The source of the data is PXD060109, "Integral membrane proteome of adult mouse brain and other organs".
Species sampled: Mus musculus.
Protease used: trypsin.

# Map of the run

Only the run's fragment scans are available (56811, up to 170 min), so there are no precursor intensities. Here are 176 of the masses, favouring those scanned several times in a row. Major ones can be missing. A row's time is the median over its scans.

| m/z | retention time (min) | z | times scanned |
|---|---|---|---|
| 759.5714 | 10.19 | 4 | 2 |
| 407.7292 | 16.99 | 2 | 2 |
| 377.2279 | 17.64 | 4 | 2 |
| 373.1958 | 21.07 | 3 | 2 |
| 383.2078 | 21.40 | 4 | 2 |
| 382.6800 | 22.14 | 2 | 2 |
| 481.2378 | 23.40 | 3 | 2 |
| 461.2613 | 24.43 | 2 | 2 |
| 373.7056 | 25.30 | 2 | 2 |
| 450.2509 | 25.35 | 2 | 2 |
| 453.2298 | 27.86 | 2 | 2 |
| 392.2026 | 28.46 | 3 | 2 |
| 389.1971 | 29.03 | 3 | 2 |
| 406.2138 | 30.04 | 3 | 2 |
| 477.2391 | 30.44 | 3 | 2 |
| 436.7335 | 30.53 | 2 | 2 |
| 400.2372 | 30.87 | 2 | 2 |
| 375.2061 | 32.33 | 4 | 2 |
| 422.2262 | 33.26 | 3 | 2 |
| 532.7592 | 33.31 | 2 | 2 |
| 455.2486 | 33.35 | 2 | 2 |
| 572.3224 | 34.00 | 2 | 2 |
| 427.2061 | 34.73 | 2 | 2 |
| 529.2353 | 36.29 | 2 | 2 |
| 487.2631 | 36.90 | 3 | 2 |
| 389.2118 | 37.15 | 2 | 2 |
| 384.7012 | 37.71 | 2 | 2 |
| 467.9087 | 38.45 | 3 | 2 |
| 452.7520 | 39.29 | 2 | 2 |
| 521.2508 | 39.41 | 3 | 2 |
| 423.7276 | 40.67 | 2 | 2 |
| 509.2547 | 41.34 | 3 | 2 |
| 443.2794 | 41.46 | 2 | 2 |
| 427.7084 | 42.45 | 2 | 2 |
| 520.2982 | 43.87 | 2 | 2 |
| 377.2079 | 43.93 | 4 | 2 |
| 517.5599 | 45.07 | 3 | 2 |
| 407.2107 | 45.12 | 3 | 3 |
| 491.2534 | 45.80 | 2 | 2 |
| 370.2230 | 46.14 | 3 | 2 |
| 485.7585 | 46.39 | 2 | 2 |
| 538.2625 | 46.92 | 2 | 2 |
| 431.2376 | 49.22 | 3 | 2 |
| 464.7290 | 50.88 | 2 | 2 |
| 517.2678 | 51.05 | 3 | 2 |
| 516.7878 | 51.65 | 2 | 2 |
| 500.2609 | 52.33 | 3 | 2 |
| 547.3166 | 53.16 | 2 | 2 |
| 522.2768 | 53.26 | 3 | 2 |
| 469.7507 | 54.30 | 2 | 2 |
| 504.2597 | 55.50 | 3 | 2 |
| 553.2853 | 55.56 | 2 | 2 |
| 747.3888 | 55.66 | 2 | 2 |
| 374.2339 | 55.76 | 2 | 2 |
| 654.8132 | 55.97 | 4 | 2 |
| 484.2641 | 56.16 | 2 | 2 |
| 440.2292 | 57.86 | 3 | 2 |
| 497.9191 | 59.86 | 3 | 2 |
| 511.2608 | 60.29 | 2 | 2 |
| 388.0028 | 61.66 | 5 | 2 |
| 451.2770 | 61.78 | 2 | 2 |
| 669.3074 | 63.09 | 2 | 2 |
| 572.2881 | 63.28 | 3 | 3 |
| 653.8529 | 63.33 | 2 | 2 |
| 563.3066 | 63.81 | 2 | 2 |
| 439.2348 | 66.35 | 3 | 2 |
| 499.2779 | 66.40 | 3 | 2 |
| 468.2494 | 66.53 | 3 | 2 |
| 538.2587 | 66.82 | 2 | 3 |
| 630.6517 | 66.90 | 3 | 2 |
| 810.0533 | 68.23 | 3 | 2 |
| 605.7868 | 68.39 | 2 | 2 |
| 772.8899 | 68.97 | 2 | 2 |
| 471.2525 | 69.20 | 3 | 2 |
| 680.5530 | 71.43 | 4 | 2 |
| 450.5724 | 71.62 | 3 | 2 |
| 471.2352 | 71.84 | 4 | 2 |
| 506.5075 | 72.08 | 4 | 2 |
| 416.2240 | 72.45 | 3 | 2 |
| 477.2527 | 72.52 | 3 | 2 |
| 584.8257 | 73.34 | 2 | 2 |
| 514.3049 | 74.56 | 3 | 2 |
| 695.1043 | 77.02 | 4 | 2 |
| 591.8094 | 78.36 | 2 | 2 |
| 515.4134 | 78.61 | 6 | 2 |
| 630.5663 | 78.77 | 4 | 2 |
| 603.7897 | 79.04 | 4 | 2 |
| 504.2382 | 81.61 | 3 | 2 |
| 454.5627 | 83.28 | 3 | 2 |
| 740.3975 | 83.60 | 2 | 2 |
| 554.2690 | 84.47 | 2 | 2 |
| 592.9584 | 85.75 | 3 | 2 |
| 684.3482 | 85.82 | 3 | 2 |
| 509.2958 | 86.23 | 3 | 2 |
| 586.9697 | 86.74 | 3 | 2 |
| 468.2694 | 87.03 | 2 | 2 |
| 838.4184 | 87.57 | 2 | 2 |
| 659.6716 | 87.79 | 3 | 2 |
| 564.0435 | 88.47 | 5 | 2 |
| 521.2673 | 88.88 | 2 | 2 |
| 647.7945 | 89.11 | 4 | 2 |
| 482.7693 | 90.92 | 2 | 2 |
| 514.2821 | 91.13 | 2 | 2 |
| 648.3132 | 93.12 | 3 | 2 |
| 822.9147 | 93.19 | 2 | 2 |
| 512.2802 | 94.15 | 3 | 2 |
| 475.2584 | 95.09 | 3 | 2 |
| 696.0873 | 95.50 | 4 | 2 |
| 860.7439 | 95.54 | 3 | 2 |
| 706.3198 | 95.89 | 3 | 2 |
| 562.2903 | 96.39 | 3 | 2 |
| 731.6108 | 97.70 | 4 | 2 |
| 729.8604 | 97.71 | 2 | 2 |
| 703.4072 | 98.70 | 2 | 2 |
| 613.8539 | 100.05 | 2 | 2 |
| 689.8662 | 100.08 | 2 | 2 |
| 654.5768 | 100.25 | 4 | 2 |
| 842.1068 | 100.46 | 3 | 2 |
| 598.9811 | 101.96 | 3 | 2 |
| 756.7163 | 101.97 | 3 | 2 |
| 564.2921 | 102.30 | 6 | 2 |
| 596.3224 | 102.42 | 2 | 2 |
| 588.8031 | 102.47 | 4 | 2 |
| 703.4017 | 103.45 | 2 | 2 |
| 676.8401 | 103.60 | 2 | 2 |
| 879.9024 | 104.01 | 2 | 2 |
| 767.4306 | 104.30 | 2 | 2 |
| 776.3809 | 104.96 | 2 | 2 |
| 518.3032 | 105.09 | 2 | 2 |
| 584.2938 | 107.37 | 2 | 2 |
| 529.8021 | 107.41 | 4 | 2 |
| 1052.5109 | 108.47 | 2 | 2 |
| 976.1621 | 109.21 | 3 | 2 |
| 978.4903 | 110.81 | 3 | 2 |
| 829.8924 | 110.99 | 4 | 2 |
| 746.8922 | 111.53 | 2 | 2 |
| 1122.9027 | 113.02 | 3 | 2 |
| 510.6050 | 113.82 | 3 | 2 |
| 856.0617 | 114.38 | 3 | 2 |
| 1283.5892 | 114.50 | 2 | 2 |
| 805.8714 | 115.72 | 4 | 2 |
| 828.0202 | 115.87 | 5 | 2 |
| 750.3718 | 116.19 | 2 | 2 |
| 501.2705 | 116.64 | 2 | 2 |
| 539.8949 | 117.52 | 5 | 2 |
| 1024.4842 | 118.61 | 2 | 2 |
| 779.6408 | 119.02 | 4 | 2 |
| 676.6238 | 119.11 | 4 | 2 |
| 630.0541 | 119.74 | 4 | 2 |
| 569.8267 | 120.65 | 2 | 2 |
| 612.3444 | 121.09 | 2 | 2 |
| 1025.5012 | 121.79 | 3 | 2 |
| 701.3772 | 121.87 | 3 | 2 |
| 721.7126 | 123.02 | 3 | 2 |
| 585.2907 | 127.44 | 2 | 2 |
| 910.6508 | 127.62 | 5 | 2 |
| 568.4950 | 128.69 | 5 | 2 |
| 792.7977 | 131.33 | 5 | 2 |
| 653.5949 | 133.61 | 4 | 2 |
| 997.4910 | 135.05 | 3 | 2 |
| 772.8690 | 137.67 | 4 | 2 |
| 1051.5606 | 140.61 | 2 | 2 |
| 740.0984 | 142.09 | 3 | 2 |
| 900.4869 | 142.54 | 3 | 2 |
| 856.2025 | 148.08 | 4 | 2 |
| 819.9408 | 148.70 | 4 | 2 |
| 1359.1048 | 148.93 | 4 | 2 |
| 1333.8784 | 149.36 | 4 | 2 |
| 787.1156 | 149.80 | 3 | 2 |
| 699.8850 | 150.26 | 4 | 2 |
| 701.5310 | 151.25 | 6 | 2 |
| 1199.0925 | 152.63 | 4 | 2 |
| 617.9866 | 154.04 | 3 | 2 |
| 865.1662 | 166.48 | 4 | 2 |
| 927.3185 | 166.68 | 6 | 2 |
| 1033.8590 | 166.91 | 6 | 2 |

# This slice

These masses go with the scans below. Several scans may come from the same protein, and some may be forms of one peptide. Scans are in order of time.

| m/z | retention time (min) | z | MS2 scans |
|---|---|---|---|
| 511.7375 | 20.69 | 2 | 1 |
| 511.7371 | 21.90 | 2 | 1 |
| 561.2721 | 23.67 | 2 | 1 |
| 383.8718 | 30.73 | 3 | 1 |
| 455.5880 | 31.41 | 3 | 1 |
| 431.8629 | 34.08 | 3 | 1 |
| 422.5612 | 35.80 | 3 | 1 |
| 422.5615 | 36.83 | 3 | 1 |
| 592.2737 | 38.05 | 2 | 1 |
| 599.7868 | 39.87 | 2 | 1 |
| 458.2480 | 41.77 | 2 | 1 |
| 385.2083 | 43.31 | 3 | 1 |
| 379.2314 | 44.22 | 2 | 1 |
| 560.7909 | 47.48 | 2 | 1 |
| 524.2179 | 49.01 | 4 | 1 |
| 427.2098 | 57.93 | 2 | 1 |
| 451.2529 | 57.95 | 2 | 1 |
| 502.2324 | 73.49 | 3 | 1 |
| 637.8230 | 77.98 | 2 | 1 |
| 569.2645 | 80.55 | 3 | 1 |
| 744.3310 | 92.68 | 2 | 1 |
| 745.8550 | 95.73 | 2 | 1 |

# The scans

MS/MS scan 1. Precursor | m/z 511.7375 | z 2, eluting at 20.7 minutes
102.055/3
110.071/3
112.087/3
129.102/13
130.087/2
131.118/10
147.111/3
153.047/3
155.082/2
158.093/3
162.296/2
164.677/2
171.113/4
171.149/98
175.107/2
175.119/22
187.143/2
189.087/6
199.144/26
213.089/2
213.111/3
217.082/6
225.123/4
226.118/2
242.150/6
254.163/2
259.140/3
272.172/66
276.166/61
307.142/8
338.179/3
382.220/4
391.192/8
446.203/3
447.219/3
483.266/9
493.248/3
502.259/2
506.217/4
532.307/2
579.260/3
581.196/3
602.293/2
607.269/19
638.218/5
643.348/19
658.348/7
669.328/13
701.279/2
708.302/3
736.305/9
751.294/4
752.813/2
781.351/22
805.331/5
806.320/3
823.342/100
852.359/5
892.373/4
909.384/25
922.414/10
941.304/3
Candidates, best first:
1) IGGSERC(triox)PR - 85%
Source protein: Cysteine and glycine-rich protein 1 (Csrp1, P97315)
Fragment ions: 102.055 (imm E) | 112.087 (imm R-NH3) | 158.093 (y1-NH3) | 171.113 (b2) | 175.119 (y1) | 272.172 (y2) | 579.260 (y4) | 708.302 (y5) | 751.294 (b7) | 852.359 (y7) | 892.373 (y8-NH3) | 909.384 (y8)

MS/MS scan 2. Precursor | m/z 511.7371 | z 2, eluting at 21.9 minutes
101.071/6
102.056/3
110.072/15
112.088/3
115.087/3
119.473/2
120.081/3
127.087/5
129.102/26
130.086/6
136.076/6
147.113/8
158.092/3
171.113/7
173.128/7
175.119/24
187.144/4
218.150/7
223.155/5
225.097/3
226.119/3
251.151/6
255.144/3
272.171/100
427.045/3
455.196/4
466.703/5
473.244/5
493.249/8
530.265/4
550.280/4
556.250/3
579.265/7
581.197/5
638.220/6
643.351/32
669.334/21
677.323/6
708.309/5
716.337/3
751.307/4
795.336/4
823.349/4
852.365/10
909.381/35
Same precursor as scan 1. Shared peaks include that scan's b2, b7, y1, y2, y4, y5, y7 and y8.
Candidates, best first:
1) IGGSERC(triox)PR - 90%
Source protein: Cysteine and glycine-rich protein 1 (Csrp1, P97315)
Fragment ions: 102.056 (imm E) | 112.088 (imm R-NH3) | 158.092 (y1-NH3) | 171.113 (b2) | 175.119 (y1) | 255.144 (y2-NH3) | 272.171 (y2) | 455.196 (y8(2+)) | 579.265 (y4) | 708.309 (y5) | 751.307 (b7) | 795.336 (y6) | 852.365 (y7) | 909.381 (y8)

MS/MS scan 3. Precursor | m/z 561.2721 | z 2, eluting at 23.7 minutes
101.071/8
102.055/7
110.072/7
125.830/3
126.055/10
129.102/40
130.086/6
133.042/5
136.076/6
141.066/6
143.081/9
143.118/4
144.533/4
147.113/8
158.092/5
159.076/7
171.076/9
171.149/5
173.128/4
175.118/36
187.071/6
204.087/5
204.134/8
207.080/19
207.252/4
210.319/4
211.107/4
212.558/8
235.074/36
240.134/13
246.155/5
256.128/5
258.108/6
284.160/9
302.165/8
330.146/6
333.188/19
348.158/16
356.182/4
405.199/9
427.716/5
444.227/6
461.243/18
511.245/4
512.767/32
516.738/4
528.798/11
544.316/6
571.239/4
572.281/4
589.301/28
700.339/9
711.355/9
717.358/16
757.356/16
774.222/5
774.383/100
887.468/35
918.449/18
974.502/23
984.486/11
Candidates, best first:
1) M(ox)SLGQQQSAR - 99%
Source protein: LIM and cysteine-rich domains protein 1 (Lmcd1, Q8VEE1)
Fragment ions: 101.071 (imm Q) | 141.066 (internal SA-H2O) | 158.092 (y1-NH3) | 159.076 (internal SA) | 171.076 (b2-CH4SO) | 175.118 (y1) | 207.080 (a2) | 235.074 (b2) | 246.155 (y2) | 284.160 (b3-CH4SO) | 330.146 (b3-H2O) | 333.188 (y3) | 348.158 (b3) | 461.243 (y4) | 572.281 (y5-NH3) | 589.301 (y5) | 700.339 (y6-NH3) | 717.358 (y6) | 757.356 (y7-NH3) | 774.383 (y7) | 887.468 (y8) | 974.502 (y9)

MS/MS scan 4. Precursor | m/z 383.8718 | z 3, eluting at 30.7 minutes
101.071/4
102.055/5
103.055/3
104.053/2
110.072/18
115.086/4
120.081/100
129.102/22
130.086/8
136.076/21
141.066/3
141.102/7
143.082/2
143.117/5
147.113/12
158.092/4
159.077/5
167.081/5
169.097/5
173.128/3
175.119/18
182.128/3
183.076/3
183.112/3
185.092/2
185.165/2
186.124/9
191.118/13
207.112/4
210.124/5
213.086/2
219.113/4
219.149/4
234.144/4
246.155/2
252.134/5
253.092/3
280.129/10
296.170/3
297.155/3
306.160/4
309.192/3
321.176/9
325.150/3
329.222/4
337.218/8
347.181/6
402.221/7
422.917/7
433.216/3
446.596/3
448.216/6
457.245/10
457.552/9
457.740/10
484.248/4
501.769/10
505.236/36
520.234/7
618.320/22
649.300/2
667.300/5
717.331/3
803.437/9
Candidates, best first:
1) FAQK(cam)IGGSER - 90%
Source protein: Cysteine and glycine-rich protein 1 (Csrp1, P97315)
Fragment ions: 101.071 (imm Q) | 102.055 (imm E) | 120.081 (imm F) | 158.092 (y1-NH3) | 175.119 (y1) | 191.118 (a2) | 219.113 (b2) | 402.221 (y7(2+)) | 448.216 (y4) | 457.245 (y8-H2O(2+)) | 457.740 (y8-NH3(2+)) | 501.769 (y9(2+)) | 505.236 (y5) | 618.320 (y6) | 803.437 (y7)

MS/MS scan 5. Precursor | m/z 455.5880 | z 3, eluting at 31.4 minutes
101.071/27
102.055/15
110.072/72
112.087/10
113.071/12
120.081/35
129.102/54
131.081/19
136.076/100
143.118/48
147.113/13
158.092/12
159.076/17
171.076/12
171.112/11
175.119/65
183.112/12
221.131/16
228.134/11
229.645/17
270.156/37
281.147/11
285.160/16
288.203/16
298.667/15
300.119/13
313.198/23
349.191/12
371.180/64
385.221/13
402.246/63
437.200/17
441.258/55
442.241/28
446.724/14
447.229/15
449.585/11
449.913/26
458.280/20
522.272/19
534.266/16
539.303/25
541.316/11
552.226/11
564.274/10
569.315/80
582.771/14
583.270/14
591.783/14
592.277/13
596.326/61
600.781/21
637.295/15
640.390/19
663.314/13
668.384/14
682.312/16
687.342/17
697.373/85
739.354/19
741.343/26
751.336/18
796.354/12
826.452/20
Candidates, best first:
1) RGVQQVTGHGGLR - 99%
Source protein: NADH dehydrogenase [ubiquinone] 1 alpha subcomplex subunit 12 (Ndufa12, Q7TMF3)
Fragment ions: 101.071 (imm Q) | 110.072 (imm H) | 112.087 (imm R-NH3) | 131.081 (internal TG-CO) | 143.118 (internal GL-CO) | 158.092 (y1-NH3) | 159.076 (internal TG) | 171.112 (internal GL) | 175.119 (y1) | 221.131 (b4(2+)) | 228.134 (internal VQ) | 270.156 (y5(2+)) | 285.160 (b5(2+)) | 288.203 (y2) | 298.667 (y6(2+)) | 313.198 (b3) | 349.191 (y7(2+)) | 385.221 (b7(2+)) | 402.246 (y4) | 441.258 (b4) | 449.585 (parent-H2O(3+)) | 449.913 (parent-NH3(3+)) | 539.303 (y5) | 541.316 (a5) | 569.315 (b5) | 596.326 (y6) | 640.390 (a6) | 668.384 (b6) | 697.373 (y7) | 826.452 (b8)

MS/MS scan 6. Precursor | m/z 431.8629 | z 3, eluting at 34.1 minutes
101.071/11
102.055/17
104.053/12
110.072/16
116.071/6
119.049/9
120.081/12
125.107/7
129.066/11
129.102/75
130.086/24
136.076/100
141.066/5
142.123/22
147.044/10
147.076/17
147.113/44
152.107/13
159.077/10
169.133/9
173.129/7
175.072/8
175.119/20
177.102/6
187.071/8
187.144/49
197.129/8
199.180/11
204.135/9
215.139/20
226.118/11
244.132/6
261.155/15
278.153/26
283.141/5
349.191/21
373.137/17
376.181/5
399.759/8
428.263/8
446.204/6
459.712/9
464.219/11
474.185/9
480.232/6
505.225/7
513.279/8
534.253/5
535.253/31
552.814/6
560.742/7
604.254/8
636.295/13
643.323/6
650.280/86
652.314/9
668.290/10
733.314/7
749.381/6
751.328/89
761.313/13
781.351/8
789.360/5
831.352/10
Candidates, best first:
1) YGNKYYEDNK - 99%
Source protein: NADH dehydrogenase [ubiquinone] 1 alpha subcomplex subunit 12 (Ndufa12, Q7TMF3)
Fragment ions: 102.055 (imm E) | 129.102 (y1-H2O) | 130.086 (y1-NH3) | 136.076 (imm Y) | 147.113 (y1) | 244.132 (y2-NH3) | 261.155 (y2) | 376.181 (y3) | 446.204 (b4-NH3) | 480.232 (y7(2+)) | 505.225 (y4) | 650.280 (y5-H2O) | 668.290 (y5) | 789.360 (b6) | 831.352 (y6)
Further peaks fit a co-eluting peptide: LTDADAMK [z=2] - 215.139 (b2) | 278.153 (y2) | 349.191 (y3) | 464.219 (y4) | 535.253 (y5) | 751.328 (y7)

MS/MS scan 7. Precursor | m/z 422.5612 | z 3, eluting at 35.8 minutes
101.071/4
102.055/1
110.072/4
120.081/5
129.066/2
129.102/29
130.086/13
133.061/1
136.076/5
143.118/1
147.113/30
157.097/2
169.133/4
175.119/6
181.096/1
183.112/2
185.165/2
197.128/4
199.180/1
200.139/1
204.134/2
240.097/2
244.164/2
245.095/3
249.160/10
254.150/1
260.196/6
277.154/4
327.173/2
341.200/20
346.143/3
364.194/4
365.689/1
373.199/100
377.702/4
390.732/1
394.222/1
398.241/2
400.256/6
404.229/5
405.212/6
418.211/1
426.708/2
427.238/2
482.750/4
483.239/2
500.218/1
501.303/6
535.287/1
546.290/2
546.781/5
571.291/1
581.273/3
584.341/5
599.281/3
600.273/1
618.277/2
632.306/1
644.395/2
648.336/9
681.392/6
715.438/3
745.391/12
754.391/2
Candidates, best first:
1) GVQQVTGH(cam)GGLR - 30%
Source protein: NADH dehydrogenase [ubiquinone] 1 alpha subcomplex subunit 12 (Ndufa12, Q7TMF3), if the peptide is right
Fragment ions: 101.071 (imm Q) | 110.072 (imm H) | 129.102 (a2) | 157.097 (b2) | 175.119 (y1) | 327.173 (y6(2+)) | 377.702 (y7(2+)) | 427.238 (y8(2+)) | 482.750 (y9-NH3(2+)) | 546.290 (b11(2+)) | 546.781 (y10-NH3(2+)) | 754.391 (y7)

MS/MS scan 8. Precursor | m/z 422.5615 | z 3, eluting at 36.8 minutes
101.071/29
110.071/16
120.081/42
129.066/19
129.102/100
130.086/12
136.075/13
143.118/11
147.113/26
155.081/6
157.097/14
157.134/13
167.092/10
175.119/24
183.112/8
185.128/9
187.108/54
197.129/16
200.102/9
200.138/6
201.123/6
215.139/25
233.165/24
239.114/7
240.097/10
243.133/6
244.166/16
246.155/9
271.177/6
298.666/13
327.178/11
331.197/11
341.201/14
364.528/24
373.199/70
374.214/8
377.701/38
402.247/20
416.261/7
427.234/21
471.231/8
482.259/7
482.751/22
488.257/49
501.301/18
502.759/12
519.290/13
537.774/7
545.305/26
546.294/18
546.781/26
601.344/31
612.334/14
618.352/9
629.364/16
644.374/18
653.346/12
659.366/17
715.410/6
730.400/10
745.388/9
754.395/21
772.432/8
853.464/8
Candidates, best first:
1) GVQQVTGH(cam)GGLR - 75%
Source protein: NADH dehydrogenase [ubiquinone] 1 alpha subcomplex subunit 12 (Ndufa12, Q7TMF3), if the peptide is right
Fragment ions: 101.071 (imm Q) | 110.071 (imm H) | 129.102 (a2) | 157.097 (b2) | 175.119 (y1) | 271.177 (y2-NH3) | 298.666 (y5(2+)) | 327.178 (y6(2+)) | 377.701 (y7(2+)) | 402.247 (y4) | 427.234 (y8(2+)) | 482.259 (y9-H2O(2+)) | 482.751 (y9-NH3(2+)) | 537.774 (b11-NH3(2+)) | 546.294 (y10-H2O(2+)) | 546.781 (y10-NH3(2+)) | 653.346 (y6) | 754.395 (y7) | 853.464 (y8)

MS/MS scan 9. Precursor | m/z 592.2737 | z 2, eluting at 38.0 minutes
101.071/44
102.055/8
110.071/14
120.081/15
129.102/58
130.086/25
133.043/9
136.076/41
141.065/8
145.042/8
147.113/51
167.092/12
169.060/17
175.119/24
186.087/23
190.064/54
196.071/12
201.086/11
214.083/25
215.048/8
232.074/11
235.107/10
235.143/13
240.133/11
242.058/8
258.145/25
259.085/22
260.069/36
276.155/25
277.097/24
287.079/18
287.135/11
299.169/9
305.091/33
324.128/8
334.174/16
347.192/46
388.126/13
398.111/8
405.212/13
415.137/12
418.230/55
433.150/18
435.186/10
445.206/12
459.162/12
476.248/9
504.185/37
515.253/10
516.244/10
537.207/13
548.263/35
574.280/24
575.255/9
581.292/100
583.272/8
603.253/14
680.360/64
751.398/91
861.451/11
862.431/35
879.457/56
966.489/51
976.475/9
Candidates, best first:
1) (cam)-C(cam)SQAVYAAEK - 90%
Source protein: Cysteine and glycine-rich protein 1 (Csrp1, P97315)
Fragment ions: 101.071 (imm Q) | 102.055 (imm E) | 129.102 (y1-H2O) | 130.086 (y1-NH3) | 133.043 (imm C(cam)) | 136.076 (imm Y) | 147.113 (y1) | 190.064 (a1) | 201.086 (internal AE) | 235.107 (internal YA) | 258.145 (y2-H2O) | 276.155 (y2) | 277.097 (a2) | 287.079 (b2-H2O) | 287.135 (internal SQA) | 299.169 (internal QAV) | 305.091 (b2) | 334.174 (internal AVY) | 347.192 (y3) | 405.212 (internal AVYA) | 415.137 (b3-H2O) | 418.230 (y4) | 433.150 (b3) | 435.186 (internal YAAE) | 504.185 (b4) | 575.255 (a5) | 581.292 (y5) | 583.272 (parent-H2O(2+)) | 603.253 (b5) | 680.360 (y6) | 751.398 (y7) | 861.451 (y8-H2O) | 862.431 (y8-NH3) | 879.457 (y8) | 966.489 (y9)

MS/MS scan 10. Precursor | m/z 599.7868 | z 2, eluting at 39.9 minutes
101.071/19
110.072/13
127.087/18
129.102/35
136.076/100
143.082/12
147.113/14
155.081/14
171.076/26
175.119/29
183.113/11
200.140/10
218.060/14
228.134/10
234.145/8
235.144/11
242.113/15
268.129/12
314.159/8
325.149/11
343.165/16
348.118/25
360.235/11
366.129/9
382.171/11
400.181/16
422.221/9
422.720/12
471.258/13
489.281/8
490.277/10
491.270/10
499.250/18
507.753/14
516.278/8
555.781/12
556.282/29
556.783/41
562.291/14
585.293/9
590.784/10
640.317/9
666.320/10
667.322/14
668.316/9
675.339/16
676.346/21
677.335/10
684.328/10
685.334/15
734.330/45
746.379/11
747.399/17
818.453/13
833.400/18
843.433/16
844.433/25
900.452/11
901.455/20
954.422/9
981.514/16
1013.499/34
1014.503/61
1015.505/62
Candidates, best first:
1) GC(cam)YAK(cam)NFGPK - 40%
Source protein: Cysteine and glycine-rich protein 1 (Csrp1, P97315) (or a close relative), if the peptide is right
Fragment ions: 129.102 (y1-H2O) | 136.076 (imm Y) | 147.113 (y1) | 218.060 (b2) | 590.784 (parent-H2O(2+)) | 818.453 (y7) | 981.514 (y8)

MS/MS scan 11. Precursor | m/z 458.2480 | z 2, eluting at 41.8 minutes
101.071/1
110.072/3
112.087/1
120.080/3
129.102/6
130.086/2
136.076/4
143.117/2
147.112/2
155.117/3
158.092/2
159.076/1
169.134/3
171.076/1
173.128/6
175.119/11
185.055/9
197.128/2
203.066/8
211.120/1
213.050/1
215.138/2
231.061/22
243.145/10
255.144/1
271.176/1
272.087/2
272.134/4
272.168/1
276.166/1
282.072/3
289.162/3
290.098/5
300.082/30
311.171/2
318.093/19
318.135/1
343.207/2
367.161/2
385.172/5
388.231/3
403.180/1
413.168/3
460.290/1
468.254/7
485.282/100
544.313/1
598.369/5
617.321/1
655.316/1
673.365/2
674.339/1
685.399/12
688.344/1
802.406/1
Candidates, best first: no reliable match
Part of the spectrum fits: DDSIPVNR [z=2] - 175.119 (y1) | 231.061 (b2) | 289.162 (y2) | 318.093 (b3) | 388.231 (y3) | 485.282 (y4) | 598.369 (y5) | 685.399 (y6)

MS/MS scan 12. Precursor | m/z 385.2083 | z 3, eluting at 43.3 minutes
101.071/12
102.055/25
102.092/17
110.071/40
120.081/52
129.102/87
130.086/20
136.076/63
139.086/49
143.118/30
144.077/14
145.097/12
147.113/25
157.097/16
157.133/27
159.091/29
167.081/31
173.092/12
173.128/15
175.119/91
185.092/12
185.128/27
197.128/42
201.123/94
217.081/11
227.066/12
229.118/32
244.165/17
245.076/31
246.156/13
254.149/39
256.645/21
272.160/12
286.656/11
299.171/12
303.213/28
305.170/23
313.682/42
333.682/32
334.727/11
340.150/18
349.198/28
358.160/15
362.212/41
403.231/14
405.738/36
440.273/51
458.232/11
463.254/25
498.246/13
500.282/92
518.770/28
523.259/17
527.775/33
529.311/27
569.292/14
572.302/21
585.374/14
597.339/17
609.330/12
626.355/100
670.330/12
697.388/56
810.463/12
Candidates, best first:
1) VEDLAWHRK - 99%
Source protein: LIM and cysteine-rich domains protein 1 (Lmcd1, Q8VEE1)
Fragment ions: 102.055 (imm E) | 110.071 (imm H) | 129.102 (y1-H2O) | 130.086 (y1-NH3) | 147.113 (y1) | 159.091 (imm W) | 201.123 (a2) | 229.118 (b2) | 303.213 (y2) | 305.170 (y4-NH3(2+)) | 313.682 (y4(2+)) | 340.150 (internal EDL-H2O) | 349.198 (y5(2+)) | 358.160 (internal EDL) | 405.738 (y6(2+)) | 440.273 (y3) | 463.254 (y7(2+)) | 518.770 (y8-H2O(2+)) | 527.775 (y8(2+)) | 609.330 (y4-NH3) | 626.355 (y4) | 697.388 (y5)

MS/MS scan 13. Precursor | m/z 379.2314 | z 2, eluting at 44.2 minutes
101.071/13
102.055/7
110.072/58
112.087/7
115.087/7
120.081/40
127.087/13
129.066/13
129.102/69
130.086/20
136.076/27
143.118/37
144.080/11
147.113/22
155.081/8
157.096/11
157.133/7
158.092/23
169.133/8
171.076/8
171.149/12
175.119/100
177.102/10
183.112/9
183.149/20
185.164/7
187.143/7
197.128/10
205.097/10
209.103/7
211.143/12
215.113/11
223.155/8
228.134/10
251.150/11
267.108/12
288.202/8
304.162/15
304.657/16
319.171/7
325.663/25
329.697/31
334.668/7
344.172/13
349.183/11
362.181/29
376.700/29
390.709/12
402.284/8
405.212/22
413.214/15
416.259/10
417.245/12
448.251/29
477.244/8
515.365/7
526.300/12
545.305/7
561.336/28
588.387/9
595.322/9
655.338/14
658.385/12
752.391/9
Candidates, best first:
1) VPLVSSR - 99%
Source protein: Transmembrane protein 231 (Tmem231, Q3U284)
Fragment ions: 112.087 (imm R-NH3) | 158.092 (y1-NH3) | 169.133 (a2) | 175.119 (y1) | 197.128 (b2) | 329.697 (y6(2+)) | 349.183 (y3) | 448.251 (y4) | 561.336 (y5) | 658.385 (y6)
Further peaks fit a co-eluting peptide: AGVVGPELHEK [z=3] - 129.066 (b2) | 147.113 (y1) | 228.134 (b3) | 413.214 (y3) | 526.300 (y4) | 655.338 (y5) | 752.391 (y6)

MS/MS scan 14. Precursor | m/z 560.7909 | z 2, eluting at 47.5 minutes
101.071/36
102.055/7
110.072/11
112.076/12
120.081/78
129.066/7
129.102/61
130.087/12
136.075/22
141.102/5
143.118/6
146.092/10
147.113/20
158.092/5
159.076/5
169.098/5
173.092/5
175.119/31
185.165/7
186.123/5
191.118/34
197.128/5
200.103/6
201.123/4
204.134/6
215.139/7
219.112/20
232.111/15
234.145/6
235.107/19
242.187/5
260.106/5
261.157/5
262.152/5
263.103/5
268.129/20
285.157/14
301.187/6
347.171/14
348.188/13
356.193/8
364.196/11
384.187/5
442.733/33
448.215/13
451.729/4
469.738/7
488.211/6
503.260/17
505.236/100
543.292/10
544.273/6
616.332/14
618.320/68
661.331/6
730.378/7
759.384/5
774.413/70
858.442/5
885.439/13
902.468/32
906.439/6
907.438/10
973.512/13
Compared with scan 4, the neutral mass is about 29.03 Da lighter. Shared peaks include scan 4's b2, y1, y4, y5 and y6. Moved by the same mass: scan 4's y7 to 774.413.
Candidates, best first:
1) FAQK(fo)IGGSER - 90%
Source protein: Cysteine and glycine-rich protein 1 (Csrp1, P97315)
Fragment ions: 101.071 (imm Q) | 102.055 (imm E) | 120.081 (imm F) | 158.092 (y1-NH3) | 175.119 (y1) | 191.118 (a2) | 200.103 (internal AQ) | 219.112 (b2) | 285.157 (internal QK(fo)) | 347.171 (b3) | 356.193 (internal AQK(fo)) | 442.733 (y8-H2O(2+)) | 448.215 (y4) | 488.211 (y5-NH3) | 503.260 (b4) | 505.236 (y5) | 618.320 (y6) | 774.413 (y7) | 885.439 (y8-NH3) | 902.468 (y8) | 973.512 (y9)

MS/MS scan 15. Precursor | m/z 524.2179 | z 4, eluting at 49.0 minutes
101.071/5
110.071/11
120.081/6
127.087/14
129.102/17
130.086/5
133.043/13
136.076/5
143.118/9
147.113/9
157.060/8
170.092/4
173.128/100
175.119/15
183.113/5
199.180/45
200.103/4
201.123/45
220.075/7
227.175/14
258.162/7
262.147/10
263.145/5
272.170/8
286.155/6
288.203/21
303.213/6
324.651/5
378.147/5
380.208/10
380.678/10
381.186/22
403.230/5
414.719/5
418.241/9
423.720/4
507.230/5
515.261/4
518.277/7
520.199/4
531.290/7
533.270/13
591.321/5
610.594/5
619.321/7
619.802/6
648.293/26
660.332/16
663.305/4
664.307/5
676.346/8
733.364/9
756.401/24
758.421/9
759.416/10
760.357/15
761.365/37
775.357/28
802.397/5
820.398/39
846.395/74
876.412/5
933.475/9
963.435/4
Candidates, best first:
1) C(cam)SQEEHC(cam)LSSDLDDDRK - 99%
Source protein: LIM and cysteine-rich domains protein 1 (Lmcd1, Q8VEE1)
Fragment ions: 101.071 (imm Q) | 110.071 (imm H) | 129.102 (y1-H2O) | 130.086 (y1-NH3) | 133.043 (a1) | 147.113 (y1) | 220.075 (a2) | 303.213 (y2) | 324.651 (y5(2+)) | 418.241 (y3) | 515.261 (y4-H2O) | 533.270 (y4) | 648.293 (y5) | 876.412 (y7) | 963.435 (y8)
Further peaks fit a co-eluting peptide: LLSNTVM(ox)PR [z=2] - 175.119 (y1) | 227.175 (b2) | 272.170 (y2) | 518.277 (y4) | 619.321 (y5) | 733.364 (y6) | 820.398 (y7) | 933.475 (y8)

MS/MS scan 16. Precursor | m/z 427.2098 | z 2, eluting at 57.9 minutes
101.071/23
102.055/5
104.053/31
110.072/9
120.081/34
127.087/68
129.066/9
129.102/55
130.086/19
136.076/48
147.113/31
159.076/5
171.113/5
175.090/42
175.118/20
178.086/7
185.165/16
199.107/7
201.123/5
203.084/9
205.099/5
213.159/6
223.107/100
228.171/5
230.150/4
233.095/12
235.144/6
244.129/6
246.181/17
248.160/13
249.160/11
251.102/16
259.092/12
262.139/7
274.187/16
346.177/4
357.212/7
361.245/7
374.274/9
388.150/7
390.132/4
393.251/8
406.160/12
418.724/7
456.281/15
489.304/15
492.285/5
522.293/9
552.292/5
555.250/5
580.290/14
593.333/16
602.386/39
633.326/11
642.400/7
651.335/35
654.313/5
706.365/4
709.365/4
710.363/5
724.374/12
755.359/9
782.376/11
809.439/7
Candidates, best first:
1) AMEEFVK - 99%
Source protein: LIM and cysteine-rich domains protein 1 (Lmcd1, Q8VEE1)
Fragment ions: 102.055 (imm E) | 104.053 (imm M) | 120.081 (imm F) | 129.102 (y1-H2O) | 130.086 (y1-NH3) | 147.113 (y1) | 175.090 (a2) | 203.084 (b2) | 228.171 (y2-H2O) | 246.181 (y2) | 388.150 (internal EEF-H2O) | 390.132 (internal MEE) | 393.251 (y3) | 406.160 (internal EEF) | 522.293 (y4) | 633.326 (y5-H2O) | 651.335 (y5) | 782.376 (y6)

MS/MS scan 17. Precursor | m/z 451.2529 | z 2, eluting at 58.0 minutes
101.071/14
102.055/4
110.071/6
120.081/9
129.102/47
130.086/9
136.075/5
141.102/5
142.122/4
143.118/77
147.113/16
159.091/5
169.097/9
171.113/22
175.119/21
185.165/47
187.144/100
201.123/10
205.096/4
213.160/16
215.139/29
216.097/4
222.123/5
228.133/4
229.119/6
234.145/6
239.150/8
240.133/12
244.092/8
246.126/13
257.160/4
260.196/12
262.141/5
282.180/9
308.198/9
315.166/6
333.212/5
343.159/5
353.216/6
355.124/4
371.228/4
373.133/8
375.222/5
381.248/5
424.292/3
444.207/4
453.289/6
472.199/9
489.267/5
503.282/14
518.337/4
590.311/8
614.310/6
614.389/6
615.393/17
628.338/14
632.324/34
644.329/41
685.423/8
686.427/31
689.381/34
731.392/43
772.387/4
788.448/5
Candidates, best first:
1) GLVENELK - 99%
Source protein: LIM and cysteine-rich domains protein 1 (Lmcd1, Q8VEE1)
Fragment ions: 102.055 (imm E) | 129.102 (y1-H2O) | 130.086 (y1-NH3) | 143.118 (a2) | 147.113 (y1) | 171.113 (b2) | 260.196 (y2) | 343.159 (internal VEN) | 355.124 (internal ENE-H2O) | 371.228 (y3-H2O) | 373.133 (internal ENE) | 503.282 (y4) | 614.310 (y5-H2O) | 632.324 (y5) | 731.392 (y6)
Further peaks fit a co-eluting peptide: LVVTNLDK [z=2] - 213.160 (b2) | 262.141 (y2) | 375.222 (y3) | 489.267 (y4) | 590.311 (y5) | 689.381 (y6) | 788.448 (y7)

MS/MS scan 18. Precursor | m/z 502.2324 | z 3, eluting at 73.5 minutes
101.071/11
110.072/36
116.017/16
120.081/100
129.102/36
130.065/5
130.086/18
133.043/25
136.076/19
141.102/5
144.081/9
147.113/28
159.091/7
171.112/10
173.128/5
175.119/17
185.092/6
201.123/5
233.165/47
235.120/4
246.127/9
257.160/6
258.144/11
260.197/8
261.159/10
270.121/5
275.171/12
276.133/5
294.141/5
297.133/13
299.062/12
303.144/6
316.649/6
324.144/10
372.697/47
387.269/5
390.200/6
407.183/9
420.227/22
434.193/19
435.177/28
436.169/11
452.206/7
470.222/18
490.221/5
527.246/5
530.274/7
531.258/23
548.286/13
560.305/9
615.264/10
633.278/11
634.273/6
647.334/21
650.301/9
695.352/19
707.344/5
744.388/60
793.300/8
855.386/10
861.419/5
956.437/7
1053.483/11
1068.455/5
Candidates, best first:
1) QWHPTC(cam)FQC(cam)IK - 99%
Source protein: LIM and cysteine-rich domains protein 1 (Lmcd1, Q8VEE1)
Fragment ions: 101.071 (a1) | 110.072 (imm H) | 120.081 (imm F) | 129.102 (y1-H2O) | 130.086 (y1-NH3) | 133.043 (imm C(cam)) | 147.113 (y1) | 159.091 (imm W) | 235.120 (internal HP) | 260.197 (y2) | 276.133 (internal FQ) | 297.133 (b2-H2O) | 316.649 (b5-H2O(2+)) | 324.144 (internal WH) | 420.227 (y3) | 434.193 (b3-H2O) | 435.177 (b3-NH3) | 452.206 (b3) | 527.246 (y8(2+)) | 530.274 (y4-H2O) | 531.258 (y4-NH3) | 548.286 (y4) | 633.278 (b5-NH3) | 650.301 (b5) | 695.352 (y5) | 793.300 (b6-NH3) | 855.386 (y6) | 956.437 (y7) | 1053.483 (y8)

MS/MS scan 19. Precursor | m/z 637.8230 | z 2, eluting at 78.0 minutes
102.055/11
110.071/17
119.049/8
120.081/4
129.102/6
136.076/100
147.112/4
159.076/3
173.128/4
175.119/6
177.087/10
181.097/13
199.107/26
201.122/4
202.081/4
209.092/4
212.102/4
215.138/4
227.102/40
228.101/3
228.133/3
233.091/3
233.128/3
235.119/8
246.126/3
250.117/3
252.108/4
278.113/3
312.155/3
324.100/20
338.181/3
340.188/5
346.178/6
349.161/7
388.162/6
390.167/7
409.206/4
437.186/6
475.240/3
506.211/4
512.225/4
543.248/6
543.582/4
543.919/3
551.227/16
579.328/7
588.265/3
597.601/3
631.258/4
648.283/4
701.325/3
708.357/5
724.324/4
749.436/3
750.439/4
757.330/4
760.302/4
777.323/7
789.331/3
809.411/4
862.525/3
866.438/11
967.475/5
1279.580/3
Candidates, best first:
1) (pyro)-QPVTGTEGALYR - 99%
Source protein: LIM and cysteine-rich domains protein 1 (Lmcd1, Q8VEE1)
Fragment ions: 102.055 (imm E) | 136.076 (imm Y) | 175.119 (y1) | 181.097 (a2) | 209.092 (b2) | 338.181 (y2) | 346.178 (y6-NH3(2+)) | 409.206 (b4) | 475.240 (y9-H2O(2+)) | 579.328 (y5) | 708.357 (y6) | 809.411 (y7) | 866.438 (y8) | 967.475 (y9)

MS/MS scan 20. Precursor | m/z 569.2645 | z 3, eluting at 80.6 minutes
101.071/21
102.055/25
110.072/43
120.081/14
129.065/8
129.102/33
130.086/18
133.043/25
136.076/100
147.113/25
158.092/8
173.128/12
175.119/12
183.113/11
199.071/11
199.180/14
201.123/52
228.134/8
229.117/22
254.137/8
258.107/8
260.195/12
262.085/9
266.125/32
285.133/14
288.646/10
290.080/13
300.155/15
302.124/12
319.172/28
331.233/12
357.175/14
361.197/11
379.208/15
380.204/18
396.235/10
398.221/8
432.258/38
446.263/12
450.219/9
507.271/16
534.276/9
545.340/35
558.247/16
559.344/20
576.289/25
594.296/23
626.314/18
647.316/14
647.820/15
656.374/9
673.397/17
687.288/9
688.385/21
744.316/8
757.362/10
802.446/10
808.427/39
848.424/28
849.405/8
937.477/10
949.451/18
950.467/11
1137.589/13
Candidates, best first:
1) HFIC(cam)EGC(cam)EQLLSGR - 99%
Source protein: LIM and cysteine-rich domains protein 1 (Lmcd1, Q8VEE1)
Fragment ions: 101.071 (imm Q) | 102.055 (imm E) | 110.072 (imm H) | 120.081 (imm F) | 133.043 (imm C(cam)) | 158.092 (y1-NH3) | 175.119 (y1) | 285.133 (b2) | 319.172 (y3) | 380.204 (b3-H2O) | 398.221 (b3) | 432.258 (y4) | 545.340 (y5) | 558.247 (b4) | 656.374 (y6-NH3) | 673.397 (y6) | 687.288 (b5) | 744.316 (b6) | 802.446 (y7)

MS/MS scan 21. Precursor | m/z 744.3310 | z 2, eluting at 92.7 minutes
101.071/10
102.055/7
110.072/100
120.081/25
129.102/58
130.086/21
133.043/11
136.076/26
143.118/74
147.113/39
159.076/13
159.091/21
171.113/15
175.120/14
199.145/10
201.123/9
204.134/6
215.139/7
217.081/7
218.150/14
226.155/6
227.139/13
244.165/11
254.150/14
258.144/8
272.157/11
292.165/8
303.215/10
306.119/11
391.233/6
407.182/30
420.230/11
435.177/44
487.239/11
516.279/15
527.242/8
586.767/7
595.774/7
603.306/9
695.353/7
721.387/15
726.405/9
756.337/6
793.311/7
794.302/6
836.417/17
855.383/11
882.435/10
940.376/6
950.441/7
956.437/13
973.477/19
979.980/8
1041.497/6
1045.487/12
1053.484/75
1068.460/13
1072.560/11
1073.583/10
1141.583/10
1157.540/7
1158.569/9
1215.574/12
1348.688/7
Relative to scan 18, the neutral mass is about 17.03 Da lighter. The peaks in common include scan 18's y1, y3, y5, y6, y7, y8 and y8(2+). Shifted by that mass: that scan's b3 to 435.177.
Candidates, best first:
1) (pyro)-QWHPTC(cam)FQC(cam)IK - 99%
Source protein: LIM and cysteine-rich domains protein 1 (Lmcd1, Q8VEE1)
Fragment ions: 101.071 (imm Q) | 110.072 (imm H) | 120.081 (imm F) | 129.102 (y1-H2O) | 130.086 (y1-NH3) | 133.043 (imm C(cam)) | 147.113 (y1) | 159.091 (imm W) | 407.182 (a3) | 420.230 (y3) | 435.177 (b3) | 527.242 (y8(2+)) | 586.767 (y9-H2O(2+)) | 595.774 (y9(2+)) | 695.353 (y5) | 793.311 (b6) | 855.383 (y6) | 940.376 (b7) | 956.437 (y7) | 1053.484 (y8)

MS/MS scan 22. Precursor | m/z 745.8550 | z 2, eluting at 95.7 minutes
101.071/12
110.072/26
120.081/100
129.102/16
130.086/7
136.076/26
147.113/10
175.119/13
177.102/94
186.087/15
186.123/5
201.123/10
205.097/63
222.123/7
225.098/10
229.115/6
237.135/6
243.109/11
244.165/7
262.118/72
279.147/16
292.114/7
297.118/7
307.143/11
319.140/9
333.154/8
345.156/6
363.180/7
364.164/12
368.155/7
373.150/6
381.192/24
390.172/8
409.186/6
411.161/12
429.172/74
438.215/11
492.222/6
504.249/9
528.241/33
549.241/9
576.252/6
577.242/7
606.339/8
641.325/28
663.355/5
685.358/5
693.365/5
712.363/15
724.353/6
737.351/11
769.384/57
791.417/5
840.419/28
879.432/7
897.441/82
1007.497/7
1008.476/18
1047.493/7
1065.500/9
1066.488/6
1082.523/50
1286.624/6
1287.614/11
Candidates, best first:
1) GFGFGQGAGALVHSE(cam) - 50%
2) GFGFGQGAGALVH(cam)SE - 20%
Source protein: Cysteine and glycine-rich protein 1 (Csrp1, P97315), if the peptide is right
Fragment ions (first sequence): 101.071 (imm Q) | 110.072 (imm H) | 120.081 (imm F) | 177.102 (a2) | 186.087 (internal GQ) | 205.097 (b2) | 225.098 (internal HS) | 237.135 (internal VH) | 243.109 (internal GQG) | 262.118 (b3) | 292.114 (y2) | 333.154 (internal FGQ) | 381.192 (a4) | 409.186 (b4) | 411.161 (y3-H2O) | 429.172 (y3) | 504.249 (y10-H2O(2+)) | 528.241 (y4) | 576.252 (b6-H2O) | 577.242 (b6-NH3) | 641.325 (y5) | 712.363 (y6) | 769.384 (y7) | 840.419 (y8) | 879.432 (y9-H2O) | 897.441 (y9) | 1007.497 (y10-H2O) | 1008.476 (y10-NH3) | 1065.500 (y11-NH3) | 1082.523 (y11) | 1286.624 (b14)

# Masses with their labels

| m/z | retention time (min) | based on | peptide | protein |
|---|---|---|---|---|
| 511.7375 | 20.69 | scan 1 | IGGSERC(triox)PR | Csrp1 |
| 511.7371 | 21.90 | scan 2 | IGGSERC(triox)PR | Csrp1 |
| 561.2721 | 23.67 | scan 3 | M(ox)SLGQQQSAR | Lmcd1 |
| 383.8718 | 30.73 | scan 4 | FAQK(cam)IGGSER | Csrp1 |
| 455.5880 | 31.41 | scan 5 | RGVQQVTGHGGLR | Ndufa12 |
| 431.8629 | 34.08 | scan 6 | YGNKYYEDNK | Ndufa12 |
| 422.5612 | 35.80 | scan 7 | GVQQVTGH(cam)GGLR (only a guess) | Ndufa12, if the peptide is right |
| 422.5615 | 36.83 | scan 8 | GVQQVTGH(cam)GGLR (uncertain) | Ndufa12, if the peptide is right |
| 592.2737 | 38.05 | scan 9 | (cam)-C(cam)SQAVYAAEK | Csrp1 |
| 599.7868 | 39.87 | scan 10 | GC(cam)YAK(cam)NFGPK (only a guess) | Csrp1 (or a close relative), if the peptide is right |
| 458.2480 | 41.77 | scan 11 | unknown | - |
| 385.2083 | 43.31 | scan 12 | VEDLAWHRK | Lmcd1 |
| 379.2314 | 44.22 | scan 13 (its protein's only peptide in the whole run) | VPLVSSR | Tmem231 (rests on one peptide) |
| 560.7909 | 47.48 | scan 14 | FAQK(fo)IGGSER | Csrp1 |
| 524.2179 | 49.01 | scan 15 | C(cam)SQEEHC(cam)LSSDLDDDRK | Lmcd1 |
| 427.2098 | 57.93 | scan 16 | AMEEFVK | Lmcd1 |
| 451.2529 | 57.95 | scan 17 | GLVENELK | Lmcd1 |
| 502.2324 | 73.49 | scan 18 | QWHPTC(cam)FQC(cam)IK | Lmcd1 |
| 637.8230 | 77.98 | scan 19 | (pyro)-QPVTGTEGALYR | Lmcd1 |
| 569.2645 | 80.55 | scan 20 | HFIC(cam)EGC(cam)EQLLSGR | Lmcd1 |
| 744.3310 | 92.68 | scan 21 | (pyro)-QWHPTC(cam)FQC(cam)IK | Lmcd1 |
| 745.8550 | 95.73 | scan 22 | GFGFGQGAGALVHSE(cam) (uncertain) | Csrp1, if the peptide is right |

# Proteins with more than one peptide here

- Scans 1, 2, 4, 9 and 14: 3 peptides of Cysteine and glycine-rich protein 1 (Csrp1, P97315). These scans cover residues 109-131 of its 193 residues. Scans 10 and 22 may belong here too.
- Scans 3, 12, 15, 16, 17, 18, 19, 20 and 21: 8 peptides of LIM and cysteine-rich domains protein 1 (Lmcd1, Q8VEE1). These scans cover residues 15-24, 52-68, 142-153, 173-187, 267-277 and 323-345 of its 365 residues.
- Scans 5 and 6: 2 peptides of NADH dehydrogenase [ubiquinone] 1 alpha subcomplex subunit 12 (Ndufa12, Q7TMF3). These scans cover residues 9-21 and 44-53 of its 145 residues. Scans 7 and 8 may belong here too.